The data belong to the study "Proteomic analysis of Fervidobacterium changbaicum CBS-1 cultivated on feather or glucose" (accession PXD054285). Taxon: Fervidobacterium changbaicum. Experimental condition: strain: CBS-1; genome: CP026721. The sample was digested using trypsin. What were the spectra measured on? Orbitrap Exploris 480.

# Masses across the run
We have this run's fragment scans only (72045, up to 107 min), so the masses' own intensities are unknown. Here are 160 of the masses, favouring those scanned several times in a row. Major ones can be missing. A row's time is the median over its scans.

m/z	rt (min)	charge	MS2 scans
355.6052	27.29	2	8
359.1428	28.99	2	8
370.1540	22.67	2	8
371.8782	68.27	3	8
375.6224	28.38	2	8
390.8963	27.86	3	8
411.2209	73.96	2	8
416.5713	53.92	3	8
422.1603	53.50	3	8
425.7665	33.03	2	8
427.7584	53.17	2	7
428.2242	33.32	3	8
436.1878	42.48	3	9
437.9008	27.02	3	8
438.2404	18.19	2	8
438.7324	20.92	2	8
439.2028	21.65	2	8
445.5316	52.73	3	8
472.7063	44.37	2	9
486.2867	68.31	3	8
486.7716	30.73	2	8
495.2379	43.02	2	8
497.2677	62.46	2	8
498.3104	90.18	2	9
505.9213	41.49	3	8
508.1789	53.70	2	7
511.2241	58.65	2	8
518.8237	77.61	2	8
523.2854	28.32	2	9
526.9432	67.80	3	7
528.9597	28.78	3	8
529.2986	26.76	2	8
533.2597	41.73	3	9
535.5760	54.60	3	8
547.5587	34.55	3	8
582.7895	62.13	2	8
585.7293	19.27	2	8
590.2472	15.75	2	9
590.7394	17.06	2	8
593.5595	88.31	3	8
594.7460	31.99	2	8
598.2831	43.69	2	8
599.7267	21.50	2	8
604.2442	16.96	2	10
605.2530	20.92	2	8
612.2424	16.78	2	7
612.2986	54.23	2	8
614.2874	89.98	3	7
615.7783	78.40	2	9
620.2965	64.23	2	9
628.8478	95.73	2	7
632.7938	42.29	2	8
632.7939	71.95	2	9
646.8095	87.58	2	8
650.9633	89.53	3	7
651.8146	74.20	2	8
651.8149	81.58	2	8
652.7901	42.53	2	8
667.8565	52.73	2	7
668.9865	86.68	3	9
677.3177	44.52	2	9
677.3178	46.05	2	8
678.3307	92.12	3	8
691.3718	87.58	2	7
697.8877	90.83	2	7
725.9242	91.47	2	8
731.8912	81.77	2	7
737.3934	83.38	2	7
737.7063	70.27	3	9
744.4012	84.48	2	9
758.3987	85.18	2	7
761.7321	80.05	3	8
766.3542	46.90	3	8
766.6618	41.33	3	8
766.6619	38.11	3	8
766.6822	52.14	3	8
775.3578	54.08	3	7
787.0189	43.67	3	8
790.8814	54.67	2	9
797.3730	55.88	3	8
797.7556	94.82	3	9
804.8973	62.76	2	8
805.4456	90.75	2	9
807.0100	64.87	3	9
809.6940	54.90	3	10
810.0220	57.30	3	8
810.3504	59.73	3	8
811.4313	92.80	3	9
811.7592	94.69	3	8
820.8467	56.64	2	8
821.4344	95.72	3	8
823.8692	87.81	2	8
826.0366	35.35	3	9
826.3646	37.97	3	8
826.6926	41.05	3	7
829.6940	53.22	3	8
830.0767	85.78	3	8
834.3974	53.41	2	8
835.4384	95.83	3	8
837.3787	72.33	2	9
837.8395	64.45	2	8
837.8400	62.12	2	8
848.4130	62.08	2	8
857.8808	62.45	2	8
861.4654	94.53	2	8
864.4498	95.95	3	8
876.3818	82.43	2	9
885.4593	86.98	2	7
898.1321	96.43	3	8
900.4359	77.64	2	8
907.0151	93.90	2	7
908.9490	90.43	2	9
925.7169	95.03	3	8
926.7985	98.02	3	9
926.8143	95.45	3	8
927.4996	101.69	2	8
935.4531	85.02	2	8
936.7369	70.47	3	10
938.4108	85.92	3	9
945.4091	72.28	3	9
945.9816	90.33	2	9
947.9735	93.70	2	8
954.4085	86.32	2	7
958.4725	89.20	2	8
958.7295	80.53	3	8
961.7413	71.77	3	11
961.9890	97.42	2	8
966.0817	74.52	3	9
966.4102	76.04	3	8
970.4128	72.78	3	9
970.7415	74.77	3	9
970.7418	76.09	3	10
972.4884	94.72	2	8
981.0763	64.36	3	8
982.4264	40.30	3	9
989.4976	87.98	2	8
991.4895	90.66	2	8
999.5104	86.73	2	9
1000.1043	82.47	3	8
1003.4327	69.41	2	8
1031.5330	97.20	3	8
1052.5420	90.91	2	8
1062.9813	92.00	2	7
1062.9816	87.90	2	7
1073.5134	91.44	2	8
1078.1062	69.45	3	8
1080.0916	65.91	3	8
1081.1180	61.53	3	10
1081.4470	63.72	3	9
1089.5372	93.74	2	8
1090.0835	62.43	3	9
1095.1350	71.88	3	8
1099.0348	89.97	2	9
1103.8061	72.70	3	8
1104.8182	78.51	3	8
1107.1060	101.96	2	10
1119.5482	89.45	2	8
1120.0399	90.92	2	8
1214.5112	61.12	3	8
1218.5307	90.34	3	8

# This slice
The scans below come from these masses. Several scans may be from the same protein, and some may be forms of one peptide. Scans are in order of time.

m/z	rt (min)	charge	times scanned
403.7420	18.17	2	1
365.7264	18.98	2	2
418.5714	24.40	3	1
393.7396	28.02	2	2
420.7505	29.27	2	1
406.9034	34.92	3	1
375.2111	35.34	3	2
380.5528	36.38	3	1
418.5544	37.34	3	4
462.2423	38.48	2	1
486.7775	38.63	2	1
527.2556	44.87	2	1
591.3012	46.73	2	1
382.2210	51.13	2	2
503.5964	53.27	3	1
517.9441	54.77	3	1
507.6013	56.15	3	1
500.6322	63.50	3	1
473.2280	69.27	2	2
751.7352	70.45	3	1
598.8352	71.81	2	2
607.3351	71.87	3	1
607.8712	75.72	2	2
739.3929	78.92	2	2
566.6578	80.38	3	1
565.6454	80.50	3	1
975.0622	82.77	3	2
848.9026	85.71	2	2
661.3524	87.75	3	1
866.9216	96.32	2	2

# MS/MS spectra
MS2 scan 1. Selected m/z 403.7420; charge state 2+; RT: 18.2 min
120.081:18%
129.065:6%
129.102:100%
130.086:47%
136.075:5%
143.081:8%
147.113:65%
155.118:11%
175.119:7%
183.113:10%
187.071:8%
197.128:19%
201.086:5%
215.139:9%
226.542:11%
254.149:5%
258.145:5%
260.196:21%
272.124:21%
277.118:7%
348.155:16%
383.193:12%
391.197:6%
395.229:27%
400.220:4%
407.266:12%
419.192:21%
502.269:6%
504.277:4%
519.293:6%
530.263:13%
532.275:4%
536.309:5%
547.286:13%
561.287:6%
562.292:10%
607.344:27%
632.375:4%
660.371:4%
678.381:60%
Best hit: KAAEFIK (almost certain, 99%)
Labelled peaks: {"y1-H2O": 129.102, "y1": 147.113, "y6": 678.381, "y1-NH3": 130.086, "parent-NH3^2": 395.229, "y5": 607.344, "int AAEF": 419.192, "int AAE": 272.124, "y2": 260.196, "imm(F)": 120.081, "int AEF": 348.155, "b5": 547.286, "b5-NH3": 530.263, "b4-NH3": 383.193, "y3": 407.266, "b2-NH3": 183.113, "int AA": 143.081, "int EF": 277.118, "a5": 519.293, "y4": 536.309, "int AE": 201.086, "b3-NH3": 254.149, "b4": 400.220, "a6": 632.375, "b6": 660.371}

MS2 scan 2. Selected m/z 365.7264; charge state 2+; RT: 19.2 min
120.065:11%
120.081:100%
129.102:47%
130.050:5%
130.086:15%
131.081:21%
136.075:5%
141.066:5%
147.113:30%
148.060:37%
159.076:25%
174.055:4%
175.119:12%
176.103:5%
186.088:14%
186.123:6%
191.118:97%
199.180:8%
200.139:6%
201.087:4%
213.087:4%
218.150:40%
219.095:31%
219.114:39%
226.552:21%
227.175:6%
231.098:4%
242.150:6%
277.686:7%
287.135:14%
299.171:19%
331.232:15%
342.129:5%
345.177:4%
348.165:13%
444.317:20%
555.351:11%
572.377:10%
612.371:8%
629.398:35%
Best hit: TGQLIAK (almost certain, 99%)
Labelled peaks: {"y1-H2O": 129.102, "y2": 218.150, "y6": 629.398, "y1": 147.113, "b2": 159.076, "a2": 131.081, "y4": 444.317, "int GQL": 299.171, "y1-NH3": 130.086, "y3": 331.232, "b3": 287.135, "y5-NH3": 555.351, "y5": 572.377, "y6-NH3": 612.371, "y2-H2O": 200.139, "b2-H2O": 141.066}

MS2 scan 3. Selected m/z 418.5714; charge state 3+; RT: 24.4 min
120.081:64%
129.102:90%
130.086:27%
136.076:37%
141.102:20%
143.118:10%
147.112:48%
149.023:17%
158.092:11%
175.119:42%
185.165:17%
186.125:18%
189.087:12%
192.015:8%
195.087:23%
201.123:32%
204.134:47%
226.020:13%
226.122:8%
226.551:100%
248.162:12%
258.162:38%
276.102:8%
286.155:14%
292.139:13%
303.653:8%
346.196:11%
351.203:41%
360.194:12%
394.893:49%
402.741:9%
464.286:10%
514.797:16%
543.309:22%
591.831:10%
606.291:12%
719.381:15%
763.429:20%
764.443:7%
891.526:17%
Best hit: APGHKGELIFGK (almost certain, 99%)
Labelled peaks: {"y1-H2O": 129.102, "imm(F)": 120.081, "y11^3": 394.893, "y1": 147.112, "y2": 204.134, "y3": 351.203, "y1-NH3": 130.086, "y10^2": 543.309, "a2": 141.102, "y7": 763.429, "y2-H2O": 186.125, "y8": 891.526, "y9^2": 514.797, "int PGH": 292.139, "y11^2": 591.831, "y4": 464.286, "b3": 226.122}

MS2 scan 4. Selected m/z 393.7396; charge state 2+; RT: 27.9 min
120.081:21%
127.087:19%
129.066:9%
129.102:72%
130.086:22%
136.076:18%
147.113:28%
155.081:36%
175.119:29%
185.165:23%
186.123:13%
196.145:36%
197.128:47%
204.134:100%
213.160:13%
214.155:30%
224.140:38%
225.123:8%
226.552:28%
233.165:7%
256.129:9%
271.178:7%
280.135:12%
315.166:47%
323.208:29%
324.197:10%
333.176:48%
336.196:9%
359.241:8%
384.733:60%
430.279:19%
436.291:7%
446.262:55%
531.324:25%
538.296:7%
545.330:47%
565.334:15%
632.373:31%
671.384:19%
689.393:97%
Best hit: QLVLEGK (about even, 45%); else QLVELGK (less likely, 30%)
Two adjacent residues could be the other way round.
Labelled peaks under the best match: {"y2": 204.134, "y1-H2O": 129.102, "parent-H2O^2": 384.733, "y4": 446.262, "y3": 333.176, "y5": 545.330, "y3-H2O": 315.166, "b2-H2O": 224.140, "a2": 214.155, "b3-H2O": 323.208, "y1": 147.113, "int LV-CO": 185.165, "y1-NH3": 130.086, "b5-H2O": 565.334, "int LV": 213.160, "y2-H2O": 186.123, "b2-NH3": 225.123, "b4-H2O": 436.291}

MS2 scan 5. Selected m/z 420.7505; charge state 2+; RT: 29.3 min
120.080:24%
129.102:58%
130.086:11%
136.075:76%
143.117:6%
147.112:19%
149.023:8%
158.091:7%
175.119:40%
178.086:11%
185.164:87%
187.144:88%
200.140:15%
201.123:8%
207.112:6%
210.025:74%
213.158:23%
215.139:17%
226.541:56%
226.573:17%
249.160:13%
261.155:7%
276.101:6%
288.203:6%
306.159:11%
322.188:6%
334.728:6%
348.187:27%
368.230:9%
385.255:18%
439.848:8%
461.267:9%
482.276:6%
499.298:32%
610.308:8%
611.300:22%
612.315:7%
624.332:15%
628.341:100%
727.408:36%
Best hit: IVENPIR (almost certain, 99%)
Labelled peaks: {"y5": 628.341, "a2": 185.164, "y1": 175.119, "y6": 727.408, "y4": 499.298, "b2": 213.158, "y3": 385.255, "y5-NH3^2": 306.159, "y3-NH3": 368.230, "y1-NH3": 158.091, "y2": 288.203, "y4-NH3": 482.276}

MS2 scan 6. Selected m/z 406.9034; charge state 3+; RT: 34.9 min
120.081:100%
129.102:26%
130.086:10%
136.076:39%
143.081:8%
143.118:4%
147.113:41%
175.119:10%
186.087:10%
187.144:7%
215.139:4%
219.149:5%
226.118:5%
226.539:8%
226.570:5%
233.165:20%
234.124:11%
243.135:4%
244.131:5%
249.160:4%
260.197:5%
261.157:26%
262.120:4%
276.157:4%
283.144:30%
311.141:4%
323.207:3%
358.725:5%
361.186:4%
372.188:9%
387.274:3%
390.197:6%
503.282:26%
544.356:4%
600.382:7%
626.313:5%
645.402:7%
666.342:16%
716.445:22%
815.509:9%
Best hit: AANFVATIQKR (almost certain, 99%)
Labelled peaks: {"imm(F)": 120.081, "y6": 716.445, "y1": 175.119, "y7": 815.509, "b2": 143.081, "y5": 645.402, "y6^2": 358.725, "y4": 544.356, "int NFV": 361.186, "y5^2": 323.207}

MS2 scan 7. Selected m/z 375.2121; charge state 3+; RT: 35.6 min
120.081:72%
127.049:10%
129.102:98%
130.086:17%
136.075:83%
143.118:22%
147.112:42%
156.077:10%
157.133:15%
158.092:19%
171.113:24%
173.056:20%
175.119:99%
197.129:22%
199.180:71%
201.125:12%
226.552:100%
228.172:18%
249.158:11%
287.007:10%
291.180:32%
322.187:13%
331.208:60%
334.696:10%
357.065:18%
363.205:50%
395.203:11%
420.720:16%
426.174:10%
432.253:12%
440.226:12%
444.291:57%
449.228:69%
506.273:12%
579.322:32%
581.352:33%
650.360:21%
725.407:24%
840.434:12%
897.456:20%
Best hit: LLGDGSHIGVR (almost certain, 99%)
Labelled peaks: {"y1": 175.119, "a2": 199.180, "y9^2": 449.228, "y3": 331.208, "y4": 444.291, "y7^2": 363.205, "y5": 581.352, "y5^2": 291.180, "y7": 725.407, "int LG": 171.113, "int LG-CO": 143.118, "y9": 897.456, "int GD": 173.056, "y1-NH3": 158.092, "y8^2": 420.720, "y8": 840.434, "y9-H2O^2": 440.226, "int GSHI": 395.203, "y6^2": 334.696}

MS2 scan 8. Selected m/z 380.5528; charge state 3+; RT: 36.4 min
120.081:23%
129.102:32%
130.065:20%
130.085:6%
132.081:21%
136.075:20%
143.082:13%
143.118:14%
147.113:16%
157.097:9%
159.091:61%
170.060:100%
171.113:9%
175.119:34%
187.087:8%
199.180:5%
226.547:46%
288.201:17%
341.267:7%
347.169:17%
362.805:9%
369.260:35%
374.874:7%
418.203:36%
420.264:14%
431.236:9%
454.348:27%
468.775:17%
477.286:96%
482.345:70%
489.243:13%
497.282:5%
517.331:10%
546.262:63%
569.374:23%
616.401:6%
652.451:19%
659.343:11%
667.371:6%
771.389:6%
Best hit: WNNRPALLR (more likely than not, 80%); else WNNRPALIR (less likely, 15%)
Leucine and isoleucine cannot be told apart here.
Labelled peaks under the best match: {"y8^2": 477.286, "imm(W)": 159.091, "y1": 175.119, "y5": 569.374, "y8-NH3^2": 468.775, "y2": 288.201, "y7^2": 420.264, "parent-NH3^3": 374.874}

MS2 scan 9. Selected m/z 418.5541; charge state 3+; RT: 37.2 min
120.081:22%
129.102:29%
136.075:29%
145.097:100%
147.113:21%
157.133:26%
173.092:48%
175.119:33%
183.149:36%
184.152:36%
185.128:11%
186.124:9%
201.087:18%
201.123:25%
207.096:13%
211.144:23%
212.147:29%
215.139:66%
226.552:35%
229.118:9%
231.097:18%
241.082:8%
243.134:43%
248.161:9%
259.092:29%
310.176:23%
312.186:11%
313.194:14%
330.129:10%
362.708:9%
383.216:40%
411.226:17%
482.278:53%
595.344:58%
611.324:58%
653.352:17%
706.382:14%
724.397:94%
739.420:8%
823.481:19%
Best hit: TAEEVLEVAHR (almost certain, 99%)
Labelled peaks: {"a2": 145.097, "y6": 724.397, "y5": 611.324, "y4": 482.278, "b2": 173.092, "y3": 383.216, "y1": 175.119, "y7": 823.481, "int AEE": 330.129, "y6^2": 362.708}

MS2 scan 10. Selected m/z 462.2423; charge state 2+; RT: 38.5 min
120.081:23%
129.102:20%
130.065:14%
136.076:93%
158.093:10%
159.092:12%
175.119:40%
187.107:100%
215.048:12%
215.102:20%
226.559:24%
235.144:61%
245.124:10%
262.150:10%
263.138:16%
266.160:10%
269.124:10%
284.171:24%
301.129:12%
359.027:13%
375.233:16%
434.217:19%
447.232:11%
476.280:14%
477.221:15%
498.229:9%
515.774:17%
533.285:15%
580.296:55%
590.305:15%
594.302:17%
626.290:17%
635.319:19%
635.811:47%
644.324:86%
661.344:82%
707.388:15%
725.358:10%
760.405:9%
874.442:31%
Best hit: YVALMNGR (almost certain, 99%)
Labelled peaks: {"imm(Y)": 136.076, "y6-NH3": 644.324, "y6": 661.344, "a2": 235.144, "y1": 175.119, "b2": 263.138, "y4": 477.221, "y5": 590.305, "b2-H2O": 245.124, "y1-NH3": 158.093, "y7": 760.405}

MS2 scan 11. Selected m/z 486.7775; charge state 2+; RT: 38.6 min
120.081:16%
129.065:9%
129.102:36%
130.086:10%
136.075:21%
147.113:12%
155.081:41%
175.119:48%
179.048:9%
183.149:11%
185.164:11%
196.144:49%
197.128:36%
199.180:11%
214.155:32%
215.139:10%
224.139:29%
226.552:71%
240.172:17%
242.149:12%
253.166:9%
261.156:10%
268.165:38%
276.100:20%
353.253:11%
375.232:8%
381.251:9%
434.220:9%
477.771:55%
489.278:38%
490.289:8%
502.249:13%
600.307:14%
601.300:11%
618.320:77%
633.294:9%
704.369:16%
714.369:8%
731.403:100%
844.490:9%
Best hit: QLIENSLR (almost certain, 99%)
Labelled peaks: {"y6": 731.403, "y5": 618.320, "parent-H2O^2": 477.771, "y1": 175.119, "y4": 489.278, "a2": 214.155, "b2-H2O": 224.139, "y5-H2O": 600.307, "b2": 242.149, "y7": 844.490, "y3": 375.232}

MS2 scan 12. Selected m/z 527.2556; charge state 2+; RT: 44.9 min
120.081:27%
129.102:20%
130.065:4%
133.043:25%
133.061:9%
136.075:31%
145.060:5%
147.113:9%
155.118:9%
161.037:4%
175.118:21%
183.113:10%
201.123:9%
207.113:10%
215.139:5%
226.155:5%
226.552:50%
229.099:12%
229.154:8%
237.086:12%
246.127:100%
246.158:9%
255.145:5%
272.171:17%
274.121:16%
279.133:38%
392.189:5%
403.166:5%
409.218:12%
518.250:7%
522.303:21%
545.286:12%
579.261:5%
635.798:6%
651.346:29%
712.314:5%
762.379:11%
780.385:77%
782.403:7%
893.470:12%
Best hit: C(+57.02)LEEIAYR (almost certain, 99%)
Labelled peaks: {"a2": 246.127, "y6": 780.385, "imm(Y)": 136.075, "y5": 651.346, "a1": 133.043, "y4": 522.303, "y1": 175.118, "b2": 274.121, "y7": 893.470, "y3": 409.218, "y6-H2O": 762.379, "parent-H2O^2": 518.250, "y3-NH3": 392.189, "b3": 403.166}

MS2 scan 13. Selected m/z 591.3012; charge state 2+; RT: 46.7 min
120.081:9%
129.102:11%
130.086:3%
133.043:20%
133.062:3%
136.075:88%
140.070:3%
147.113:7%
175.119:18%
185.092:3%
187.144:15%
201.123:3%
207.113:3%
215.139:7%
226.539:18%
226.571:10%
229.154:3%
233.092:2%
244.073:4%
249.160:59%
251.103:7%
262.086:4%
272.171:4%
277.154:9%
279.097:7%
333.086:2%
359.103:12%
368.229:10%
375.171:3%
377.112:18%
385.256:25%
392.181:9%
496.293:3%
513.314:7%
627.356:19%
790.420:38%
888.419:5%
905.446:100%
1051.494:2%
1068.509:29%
Best hit: LYDYNQPLR (almost certain, 99%)
Labelled peaks: {"y7": 905.446, "imm(Y)": 136.075, "a2": 249.160, "y6": 790.420, "y8": 1068.509, "y3": 385.256, "y5": 627.356, "y1": 175.119, "y3-NH3": 368.229, "b2": 277.154, "b3": 392.181, "int YD": 279.097, "int YD-CO": 251.103, "y4": 513.314, "y7-NH3": 888.419}

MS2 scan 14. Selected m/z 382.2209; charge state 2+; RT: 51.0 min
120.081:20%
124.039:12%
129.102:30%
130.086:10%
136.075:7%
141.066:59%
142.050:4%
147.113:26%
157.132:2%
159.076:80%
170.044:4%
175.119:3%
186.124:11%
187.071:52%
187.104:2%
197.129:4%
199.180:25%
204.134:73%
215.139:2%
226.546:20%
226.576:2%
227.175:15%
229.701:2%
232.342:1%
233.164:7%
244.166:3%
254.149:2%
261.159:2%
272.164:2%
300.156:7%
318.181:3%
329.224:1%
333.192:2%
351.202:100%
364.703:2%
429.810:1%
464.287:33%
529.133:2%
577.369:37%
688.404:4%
Relative to scan 3, this peptide measures about 490.27 Da lighter. Recurring here: scan 3's y1, y2, y3 and y4.
Best hit: GELIFGK (almost certain, 99%)
Labelled peaks: {"y3": 351.202, "a2": 159.076, "y2": 204.134, "b2": 187.071, "y5": 577.369, "y4": 464.287, "y1-H2O": 129.102, "y1": 147.113, "int LI-CO": 199.180, "imm(F)": 120.081, "int LI": 227.175, "y2-H2O": 186.124, "y1-NH3": 130.086, "b3": 300.156, "int IF-CO": 233.164, "y6-H2O": 688.404, "int IFG": 318.181, "y2-NH3": 187.104, "y3-H2O": 333.192, "int IF": 261.159}

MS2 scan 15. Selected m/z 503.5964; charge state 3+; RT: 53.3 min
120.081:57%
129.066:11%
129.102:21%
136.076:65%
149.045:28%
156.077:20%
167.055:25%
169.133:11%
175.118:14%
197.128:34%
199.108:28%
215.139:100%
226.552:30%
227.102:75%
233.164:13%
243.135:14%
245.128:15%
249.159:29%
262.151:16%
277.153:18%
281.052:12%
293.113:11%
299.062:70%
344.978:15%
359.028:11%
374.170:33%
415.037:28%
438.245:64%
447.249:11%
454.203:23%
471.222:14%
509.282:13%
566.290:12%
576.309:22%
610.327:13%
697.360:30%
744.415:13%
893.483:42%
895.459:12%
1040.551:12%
Best hit: EIPEFPVSTAPGHK (almost certain, 99%)
Labelled peaks: {"a2": 215.139, "y4": 438.245, "imm(F)": 120.081, "y9": 893.483, "int PEF": 374.170, "y7": 697.360, "y1-H2O": 129.102, "b2": 243.135, "int PEFP": 471.222, "y6": 610.327, "y5": 509.282, "y10": 1040.551, "y9^2": 447.249}

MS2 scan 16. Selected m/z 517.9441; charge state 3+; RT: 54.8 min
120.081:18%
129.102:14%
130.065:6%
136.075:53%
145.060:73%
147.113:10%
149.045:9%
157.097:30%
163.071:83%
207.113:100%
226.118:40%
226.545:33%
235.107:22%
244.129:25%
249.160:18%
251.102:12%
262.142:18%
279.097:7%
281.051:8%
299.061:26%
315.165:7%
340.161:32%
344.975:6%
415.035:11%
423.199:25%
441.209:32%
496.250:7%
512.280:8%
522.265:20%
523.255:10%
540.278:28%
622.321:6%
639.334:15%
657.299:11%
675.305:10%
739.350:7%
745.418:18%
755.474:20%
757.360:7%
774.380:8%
Best hit: LYDYNQPLRELK (about even, 60%)
Labelled peaks: {"imm(Y)": 136.075, "y6": 755.474, "a2": 249.160, "y1-H2O": 129.102, "y1": 147.113}

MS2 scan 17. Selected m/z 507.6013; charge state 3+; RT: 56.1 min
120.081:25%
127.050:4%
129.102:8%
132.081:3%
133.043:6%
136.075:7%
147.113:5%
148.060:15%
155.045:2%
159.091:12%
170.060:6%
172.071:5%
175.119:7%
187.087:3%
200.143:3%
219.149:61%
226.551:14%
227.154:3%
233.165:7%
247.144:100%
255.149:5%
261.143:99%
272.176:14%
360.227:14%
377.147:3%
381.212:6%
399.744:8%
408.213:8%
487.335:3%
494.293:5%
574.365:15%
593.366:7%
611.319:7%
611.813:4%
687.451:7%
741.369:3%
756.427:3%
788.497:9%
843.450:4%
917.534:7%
Best hit: WISGC(+57.02)ETLSALKR (almost certain, 99%)
Labelled peaks: {"y5": 574.365, "a2": 272.176, "imm(W)": 159.091, "y7": 788.497, "y8": 917.534, "y6": 687.451, "y1": 175.119, "y11^2": 611.319, "imm(C(cam))": 133.043, "y4": 487.335, "y3-NH3^2": 200.143}

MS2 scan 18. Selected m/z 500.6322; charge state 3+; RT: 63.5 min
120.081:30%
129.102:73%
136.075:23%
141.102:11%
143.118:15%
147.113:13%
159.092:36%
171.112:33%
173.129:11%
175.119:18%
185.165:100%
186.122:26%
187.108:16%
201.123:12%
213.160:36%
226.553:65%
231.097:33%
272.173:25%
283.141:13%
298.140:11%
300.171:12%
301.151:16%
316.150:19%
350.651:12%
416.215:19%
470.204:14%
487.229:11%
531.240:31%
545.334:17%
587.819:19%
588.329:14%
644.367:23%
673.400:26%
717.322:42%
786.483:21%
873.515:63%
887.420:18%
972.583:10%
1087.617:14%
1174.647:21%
Best hit: IVLSDVSLQLKER (almost certain, 99%)
Labelled peaks: {"a2": 185.165, "y7": 873.515, "b2": 213.160, "y5": 673.400, "y11^2": 644.367, "y10": 1174.647, "y6": 786.483, "y10^2": 587.819, "int LSD": 316.150, "y1": 175.119, "y4": 545.334, "y9": 1087.617, "int LSD-H2O": 298.140, "y8": 972.583}

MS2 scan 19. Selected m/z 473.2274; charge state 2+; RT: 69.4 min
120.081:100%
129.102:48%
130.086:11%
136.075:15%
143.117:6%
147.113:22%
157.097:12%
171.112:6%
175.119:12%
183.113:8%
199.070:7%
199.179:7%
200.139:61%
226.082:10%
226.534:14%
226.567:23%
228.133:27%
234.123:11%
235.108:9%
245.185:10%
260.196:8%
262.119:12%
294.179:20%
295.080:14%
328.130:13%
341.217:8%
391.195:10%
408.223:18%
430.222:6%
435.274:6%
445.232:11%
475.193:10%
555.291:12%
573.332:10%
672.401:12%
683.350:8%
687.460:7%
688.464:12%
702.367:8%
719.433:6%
Best hit: ENFFNFK (almost certain, 99%)
Labelled peaks: {"imm(F)": 120.081, "y1-H2O": 129.102, "y1": 147.113, "y2": 294.179, "y3": 408.223, "y4": 555.291, "y1-NH3": 130.086, "y3-NH3": 391.195, "b2-H2O": 226.082}

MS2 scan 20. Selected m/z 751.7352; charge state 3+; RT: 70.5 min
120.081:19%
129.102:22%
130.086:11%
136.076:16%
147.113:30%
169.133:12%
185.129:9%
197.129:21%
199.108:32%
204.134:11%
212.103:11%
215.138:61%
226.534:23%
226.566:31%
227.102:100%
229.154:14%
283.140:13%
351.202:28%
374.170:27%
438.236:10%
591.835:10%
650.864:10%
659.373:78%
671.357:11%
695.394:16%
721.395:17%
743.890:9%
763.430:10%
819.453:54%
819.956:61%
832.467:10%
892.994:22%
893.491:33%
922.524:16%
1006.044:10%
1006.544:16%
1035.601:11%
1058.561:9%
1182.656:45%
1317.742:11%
Against scan 3, the neutral mass is about 999.49 Da heavier. Recurring here: scan 3's y1, y2, y3, y7 and y11^2.
Best hit: EIPEFPVSTAPGHKGELIFGK (highly likely, 90%)
Labelled peaks: {"a2": 215.138, "y16^2+i": 819.956, "y16^2": 819.453, "y11": 1182.656, "y17^2+i": 893.491, "y1": 147.113, "y3": 351.202, "int PEF": 374.170, "y17^2": 892.994, "y1-H2O": 129.102, "imm(F)": 120.081, "y14^2": 721.395, "y19^2+i": 1006.544, "y1-NH3": 130.086, "y2": 204.134, "y7": 763.430, "y19^2": 1006.044, "y11^2": 591.835}

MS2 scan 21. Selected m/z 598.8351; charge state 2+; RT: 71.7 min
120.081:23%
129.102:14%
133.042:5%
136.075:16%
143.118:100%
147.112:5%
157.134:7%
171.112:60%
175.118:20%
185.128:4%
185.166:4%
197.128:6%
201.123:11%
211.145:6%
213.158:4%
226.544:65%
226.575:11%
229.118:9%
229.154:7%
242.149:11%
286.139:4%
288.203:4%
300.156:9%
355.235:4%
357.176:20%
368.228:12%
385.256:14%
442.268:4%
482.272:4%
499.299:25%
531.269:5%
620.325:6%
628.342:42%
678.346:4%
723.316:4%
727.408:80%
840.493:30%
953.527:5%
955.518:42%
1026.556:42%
Compared with scan 5, this peptide measures about 356.17 Da heavier. Shared peaks include scan 5's y1, y2, y3, y4, y5 and y6.
Best hit: GIADIVENPIR (almost certain, 99%)
Labelled peaks: {"a2": 143.118, "y6": 727.408, "b2": 171.112, "y5": 628.342, "y8": 955.518, "y9": 1026.556, "y7": 840.493, "y4": 499.299, "y1": 175.118, "b4": 357.176, "y3": 385.256, "y3-NH3": 368.228, "int DI-CO": 201.123, "b3": 242.149, "int IAD": 300.156, "int DI": 229.118, "int IA-CO": 157.134, "int PI": 211.145, "int IA": 185.128, "y2": 288.203, "y4-NH3": 482.272, "int IV-CO": 185.166, "int IV": 213.158}

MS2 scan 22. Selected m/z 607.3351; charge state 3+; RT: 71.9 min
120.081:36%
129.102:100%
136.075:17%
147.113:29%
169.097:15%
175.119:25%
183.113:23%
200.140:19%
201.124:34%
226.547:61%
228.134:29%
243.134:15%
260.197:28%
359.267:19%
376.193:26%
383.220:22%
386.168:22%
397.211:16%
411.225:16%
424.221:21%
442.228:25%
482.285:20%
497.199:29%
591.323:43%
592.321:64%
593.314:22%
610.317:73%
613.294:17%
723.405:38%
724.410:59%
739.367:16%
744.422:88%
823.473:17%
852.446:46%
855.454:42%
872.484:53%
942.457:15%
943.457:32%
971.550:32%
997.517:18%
Relative to scan 9, the neutral mass is about 566.34 Da heavier. The peaks in common include that scan's y1, y3, y4, y6 and y7.
Best hit: DLKPLTAEEVLEVAHR (highly likely, 90%)
Labelled peaks: {"y6": 724.410, "a2": 201.124, "y1": 175.119, "y5-H2O": 593.314, "y3": 383.220, "y4": 482.285, "b9": 997.517, "y7": 823.473}

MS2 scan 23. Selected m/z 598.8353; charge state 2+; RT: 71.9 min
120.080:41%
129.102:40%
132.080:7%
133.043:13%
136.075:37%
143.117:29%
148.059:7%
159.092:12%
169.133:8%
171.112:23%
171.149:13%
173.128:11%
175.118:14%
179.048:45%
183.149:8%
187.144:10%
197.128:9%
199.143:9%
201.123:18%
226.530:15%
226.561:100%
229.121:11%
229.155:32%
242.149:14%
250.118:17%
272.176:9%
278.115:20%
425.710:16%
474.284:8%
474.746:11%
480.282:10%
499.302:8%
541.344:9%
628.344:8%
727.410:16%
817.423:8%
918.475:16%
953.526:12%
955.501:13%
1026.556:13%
The same precursor as scan 21 and at about the same time. The peaks in common include that scan's b2, b3, y1, y4, y5, y6 and y9.
Best hit: GIADIVENPIR (almost certain, 99%)
Labelled peaks: {"a2": 143.117, "b2": 171.112, "y6": 727.410, "y1": 175.118, "b3": 242.149, "y9": 1026.556, "y5": 628.344, "y4": 499.302}

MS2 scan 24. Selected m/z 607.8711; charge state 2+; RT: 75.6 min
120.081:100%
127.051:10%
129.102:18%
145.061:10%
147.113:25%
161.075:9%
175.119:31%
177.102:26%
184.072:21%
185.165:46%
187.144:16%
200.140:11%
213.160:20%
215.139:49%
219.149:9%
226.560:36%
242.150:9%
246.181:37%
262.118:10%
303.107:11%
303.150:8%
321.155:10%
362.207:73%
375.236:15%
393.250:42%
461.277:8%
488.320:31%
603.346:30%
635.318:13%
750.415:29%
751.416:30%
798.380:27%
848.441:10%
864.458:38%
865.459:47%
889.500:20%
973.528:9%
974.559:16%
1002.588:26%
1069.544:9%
Best hit: IVLSDVSLQLK (highly likely, 90%)
Labelled peaks: {"a2": 185.165, "y9": 1002.588, "y1": 147.113, "b2": 213.160, "y8": 889.500, "y1-H2O": 129.102}

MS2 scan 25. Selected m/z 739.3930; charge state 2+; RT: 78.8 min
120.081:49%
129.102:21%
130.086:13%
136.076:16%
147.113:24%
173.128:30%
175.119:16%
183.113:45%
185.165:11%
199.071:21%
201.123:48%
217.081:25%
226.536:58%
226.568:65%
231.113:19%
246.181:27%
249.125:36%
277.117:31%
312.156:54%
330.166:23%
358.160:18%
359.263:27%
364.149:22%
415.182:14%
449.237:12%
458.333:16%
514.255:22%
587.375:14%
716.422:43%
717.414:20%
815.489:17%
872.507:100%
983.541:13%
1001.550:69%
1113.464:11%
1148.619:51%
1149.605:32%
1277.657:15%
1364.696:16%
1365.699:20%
Best hit: LSEFEGVEEVIVK (almost certain, 99%)
Labelled peaks: {"y8": 872.507, "y9": 1001.550, "b3-H2O": 312.156, "y10": 1148.619, "imm(F)": 120.081, "b2": 201.123, "b2-H2O": 183.113, "y6": 716.422, "int EF-CO": 249.125, "int EF": 277.117, "a2": 173.128, "y3": 359.263, "y2": 246.181, "int SE": 217.081, "y1": 147.113, "b3": 330.166, "int SEF": 364.149, "y1-H2O": 129.102, "int SE-H2O": 199.071, "y12+i": 1365.699, "int VEE": 358.160, "y7": 815.489, "y12": 1364.696, "y4": 458.333, "y11": 1277.657, "y5": 587.375, "int EGVE": 415.182, "y9-H2O": 983.541, "y1-NH3": 130.086}

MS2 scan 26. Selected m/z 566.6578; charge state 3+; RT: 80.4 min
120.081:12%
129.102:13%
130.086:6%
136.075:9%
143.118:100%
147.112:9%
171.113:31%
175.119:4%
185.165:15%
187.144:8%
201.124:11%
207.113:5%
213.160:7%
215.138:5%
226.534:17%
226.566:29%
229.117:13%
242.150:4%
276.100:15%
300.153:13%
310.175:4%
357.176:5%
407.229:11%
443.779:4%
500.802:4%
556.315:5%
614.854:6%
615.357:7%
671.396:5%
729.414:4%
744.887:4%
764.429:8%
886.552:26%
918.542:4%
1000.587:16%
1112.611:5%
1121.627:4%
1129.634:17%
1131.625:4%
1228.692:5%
Relative to scan 23, this peptide measures about 501.30 Da heavier. The peaks in common include that scan's b2 and b3. Moved by the same mass: that scan's y4 to 1000.587 (y8 here), y5 to 1129.634 (y9 here), y6 to 1228.692 (y10 here).
Best hit: GIADIVENPIRIPYK (almost certain, 99%)
Labelled peaks: {"a2": 143.118, "b2": 171.113, "y7": 886.552, "y9": 1129.634, "y8": 1000.587, "int IV-CO": 185.165, "int DI": 229.117, "y1-H2O": 129.102, "int IAD": 300.153, "int DI-CO": 201.124, "y3": 407.229, "y1": 147.112, "imm(Y)": 136.075, "y13^2": 764.429, "int IV": 213.160, "y10^2+i": 615.357, "y1-NH3": 130.086, "y10^2": 614.854, "b4": 357.176, "y9-NH3": 1112.611, "y11^2": 671.396, "y10": 1228.692, "y9-H2O^2": 556.315, "b3": 242.150, "y7^2": 443.779, "y8^2": 500.802, "y2": 310.175}

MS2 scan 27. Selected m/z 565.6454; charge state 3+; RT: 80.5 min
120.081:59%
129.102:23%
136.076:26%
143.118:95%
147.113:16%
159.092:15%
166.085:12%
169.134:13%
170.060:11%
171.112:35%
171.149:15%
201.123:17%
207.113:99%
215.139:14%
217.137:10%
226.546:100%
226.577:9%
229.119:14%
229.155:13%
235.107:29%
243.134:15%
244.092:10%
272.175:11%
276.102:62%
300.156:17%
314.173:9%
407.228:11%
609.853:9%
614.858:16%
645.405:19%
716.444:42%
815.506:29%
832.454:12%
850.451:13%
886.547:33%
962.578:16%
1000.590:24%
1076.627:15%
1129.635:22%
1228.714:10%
Relative to scan 6, the neutral mass is about 476.23 Da heavier. Recurring here: that scan's y5, y6 and y7.
Best hit: SFLEAANFVATIQKR (almost certain, 99%)
Labelled peaks: {"a2": 207.113, "imm(F)": 120.081, "y6": 716.444, "b2": 235.107, "y7": 815.506, "y10-H2O": 1129.635, "y5": 645.405, "y8": 962.578, "y9": 1076.627, "int LEA": 314.173, "y11^2": 609.853}

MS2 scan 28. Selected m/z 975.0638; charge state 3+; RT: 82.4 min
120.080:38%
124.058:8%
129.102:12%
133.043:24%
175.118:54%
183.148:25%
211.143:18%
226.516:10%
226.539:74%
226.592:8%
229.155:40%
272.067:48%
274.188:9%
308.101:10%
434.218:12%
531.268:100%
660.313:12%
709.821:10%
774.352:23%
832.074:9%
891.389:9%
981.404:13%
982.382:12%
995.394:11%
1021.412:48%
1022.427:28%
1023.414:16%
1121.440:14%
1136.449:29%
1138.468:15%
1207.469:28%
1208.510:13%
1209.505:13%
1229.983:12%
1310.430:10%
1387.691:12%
Best hit: no reliable match

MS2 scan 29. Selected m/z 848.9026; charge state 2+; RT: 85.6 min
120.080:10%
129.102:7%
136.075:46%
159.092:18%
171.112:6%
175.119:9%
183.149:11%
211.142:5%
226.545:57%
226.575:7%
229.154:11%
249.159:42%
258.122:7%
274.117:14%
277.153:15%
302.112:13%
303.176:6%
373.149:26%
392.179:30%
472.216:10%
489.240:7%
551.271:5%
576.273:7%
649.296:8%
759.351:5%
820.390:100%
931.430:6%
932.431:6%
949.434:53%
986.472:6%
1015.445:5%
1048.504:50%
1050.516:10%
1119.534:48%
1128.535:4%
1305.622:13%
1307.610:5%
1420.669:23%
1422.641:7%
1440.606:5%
Best hit: YIDWAVEPFSGEAGR (almost certain, 99%)
Labelled peaks: {"y8": 820.390, "y9": 949.434, "y10": 1048.504, "y11": 1119.534, "imm(Y)": 136.075, "a2": 249.159, "b3": 392.179, "int DWA": 373.149, "imm(W)": 159.092, "b2": 277.153, "int DW-CO": 274.117, "y12": 1305.622, "int DW": 302.112, "imm(F)": 120.080, "y5-NH3": 472.216, "y1": 175.119, "b5": 649.296, "int WA": 258.122, "y6": 576.273, "y5": 489.240, "y3": 303.176, "y9-H2O+i": 932.431, "y9-H2O": 931.430, "int AV": 171.112, "y11-H2O^2": 551.271}

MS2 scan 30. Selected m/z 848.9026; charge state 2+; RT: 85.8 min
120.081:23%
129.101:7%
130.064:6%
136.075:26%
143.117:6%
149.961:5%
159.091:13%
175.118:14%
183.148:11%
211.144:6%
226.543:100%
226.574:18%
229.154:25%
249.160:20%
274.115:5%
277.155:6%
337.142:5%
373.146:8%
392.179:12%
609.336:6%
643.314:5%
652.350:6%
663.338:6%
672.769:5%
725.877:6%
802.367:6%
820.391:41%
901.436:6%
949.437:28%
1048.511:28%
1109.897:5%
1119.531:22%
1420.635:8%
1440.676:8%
The same precursor as scan 29 and at about the same time. Shared peaks include scan 29's b2, b3, y1, y8, y9, y10 and y11.
Best hit: YIDWAVEPFSGEAGR (almost certain, 99%)
Labelled peaks: {"y8": 820.391, "y10": 1048.511, "y9": 949.437, "imm(Y)": 136.075, "imm(F)": 120.081, "y11": 1119.531, "a2": 249.160, "y1": 175.118, "imm(W)": 159.091, "b3": 392.179, "y13": 1420.635, "int DWA": 373.146, "b2": 277.155}

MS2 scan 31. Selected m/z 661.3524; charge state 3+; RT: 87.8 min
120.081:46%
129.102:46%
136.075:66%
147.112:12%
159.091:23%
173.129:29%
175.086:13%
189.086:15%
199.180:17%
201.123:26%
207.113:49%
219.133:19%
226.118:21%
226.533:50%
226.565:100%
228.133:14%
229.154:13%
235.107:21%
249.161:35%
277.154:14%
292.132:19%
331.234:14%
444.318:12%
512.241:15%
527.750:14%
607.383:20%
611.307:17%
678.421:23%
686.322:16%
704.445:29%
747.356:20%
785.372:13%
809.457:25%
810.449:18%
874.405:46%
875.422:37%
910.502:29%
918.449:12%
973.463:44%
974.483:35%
Best hit: TSVSGHSFAVVTMAYLIAK (almost certain, 99%)
Labelled peaks: {"imm(Y)": 136.075, "b9": 874.405, "imm(F)": 120.081, "y1-H2O": 129.102, "b10": 973.463, "y8": 910.502, "y2-NH3": 201.123, "y7": 809.457, "y6": 678.421, "y5": 607.383, "b2": 189.086, "y3": 331.234, "y4": 444.318, "y1": 147.112}

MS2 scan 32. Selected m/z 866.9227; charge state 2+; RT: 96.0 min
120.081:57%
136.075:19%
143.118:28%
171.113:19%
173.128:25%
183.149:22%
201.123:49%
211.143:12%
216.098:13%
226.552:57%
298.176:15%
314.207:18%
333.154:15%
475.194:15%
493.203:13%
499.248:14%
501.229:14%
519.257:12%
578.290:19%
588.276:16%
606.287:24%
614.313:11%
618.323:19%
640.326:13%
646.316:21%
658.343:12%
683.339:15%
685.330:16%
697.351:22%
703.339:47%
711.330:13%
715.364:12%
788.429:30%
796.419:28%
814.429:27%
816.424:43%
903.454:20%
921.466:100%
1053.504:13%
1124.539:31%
Best hit: QGFYIAC(+57.02)LEEIAYR (about even, 60%)
Labelled peaks: {"imm(F)": 120.081, "y9": 1124.539, "imm(Y)": 136.075, "b3": 333.154, "y8": 1053.504}

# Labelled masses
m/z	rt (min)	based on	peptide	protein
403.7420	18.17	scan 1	KAAEFIK	Purine nucleoside phosphorylase (A0ABX5QTJ5)
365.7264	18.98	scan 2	TGQLIAK	Purine nucleoside phosphorylase (A0ABX5QTJ5)
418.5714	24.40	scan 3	APGHKGELIFGK	Purine nucleoside phosphorylase (A0ABX5QTJ5)
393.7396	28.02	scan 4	QLVLEGK (only a guess)	-
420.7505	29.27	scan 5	IVENPIR	Purine nucleoside phosphorylase (A0ABX5QTJ5)
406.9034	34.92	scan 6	AANFVATIQKR	rfbA
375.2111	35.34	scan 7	LLGDGSHIGVR	rfbA
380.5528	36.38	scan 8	WNNRPALLR (I or L uncertain)	HD domain-containing protein (A0ABX5QRE7)
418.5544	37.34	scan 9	TAEEVLEVAHR	Purine nucleoside phosphorylase (A0ABX5QTJ5)
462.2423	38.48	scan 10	YVALMNGR	Purine nucleoside phosphorylase (A0ABX5QTJ5)
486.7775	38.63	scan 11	QLIENSLR	HD domain-containing protein (A0ABX5QRE7)
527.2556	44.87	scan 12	C(+57.02)LEEIAYR	rfbA
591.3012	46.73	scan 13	LYDYNQPLR	HD domain-containing protein (A0ABX5QRE7)
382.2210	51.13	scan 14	GELIFGK	Purine nucleoside phosphorylase (A0ABX5QTJ5)
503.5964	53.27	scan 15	EIPEFPVSTAPGHK	Purine nucleoside phosphorylase (A0ABX5QTJ5)
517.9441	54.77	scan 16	LYDYNQPLRELK (uncertain)	HD domain-containing protein (A0ABX5QRE7), if the peptide is right
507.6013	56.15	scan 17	WISGC(+57.02)ETLSALKR	HD domain-containing protein (A0ABX5QRE7)
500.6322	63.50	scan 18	IVLSDVSLQLKER	HD domain-containing protein (A0ABX5QRE7)
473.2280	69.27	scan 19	ENFFNFK	HD domain-containing protein (A0ABX5QRE7)
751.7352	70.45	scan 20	EIPEFPVSTAPGHKGELIFGK	Purine nucleoside phosphorylase (A0ABX5QTJ5)
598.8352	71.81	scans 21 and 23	GIADIVENPIR	Purine nucleoside phosphorylase (A0ABX5QTJ5)
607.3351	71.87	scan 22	DLKPLTAEEVLEVAHR	Purine nucleoside phosphorylase (A0ABX5QTJ5)
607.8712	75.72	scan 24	IVLSDVSLQLK	HD domain-containing protein (A0ABX5QRE7)
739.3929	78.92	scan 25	LSEFEGVEEVIVK	HD domain-containing protein (A0ABX5QRE7)
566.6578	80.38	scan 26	GIADIVENPIRIPYK	Purine nucleoside phosphorylase (A0ABX5QTJ5)
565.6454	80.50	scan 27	SFLEAANFVATIQKR	rfbA
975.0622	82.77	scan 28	unknown	-
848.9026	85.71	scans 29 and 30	YIDWAVEPFSGEAGR	HD domain-containing protein (A0ABX5QRE7)
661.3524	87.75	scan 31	TSVSGHSFAVVTMAYLIAK	HD domain-containing protein (A0ABX5QRE7)
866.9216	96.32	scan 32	QGFYIAC(+57.02)LEEIAYR (uncertain)	rfbA, if the peptide is right

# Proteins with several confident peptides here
- Scans 1, 2, 3, 5, 9, 10, 14, 15, 20, 21, 22, 23 and 26: 12 peptides of Purine nucleoside phosphorylase (CBS1_08990, A0ABX5QTJ5). These scans cover residues 14-20, 39-74, 79-86 and 246-268 of its 277 residues.
- Scans 6, 7, 12 and 27: 4 peptides of Glucose-1-phosphate thymidylyltransferase (rfbA, A0ABX5QUS9). These scans cover residues 64-74, 229-243 and 250-257 of its 290 residues. Scan 32 may belong here too.
- Scans 8, 11, 13, 17, 18, 19, 24, 25, 29, 30 and 31: 10 peptides of HD domain-containing protein (CBS1_04265, A0ABX5QRE7). These scans cover residues 19-27, 53-60, 70-82, 143-151, 201-232, 272-299 and 328-334 of its 357 residues. Scan 16 may belong here too.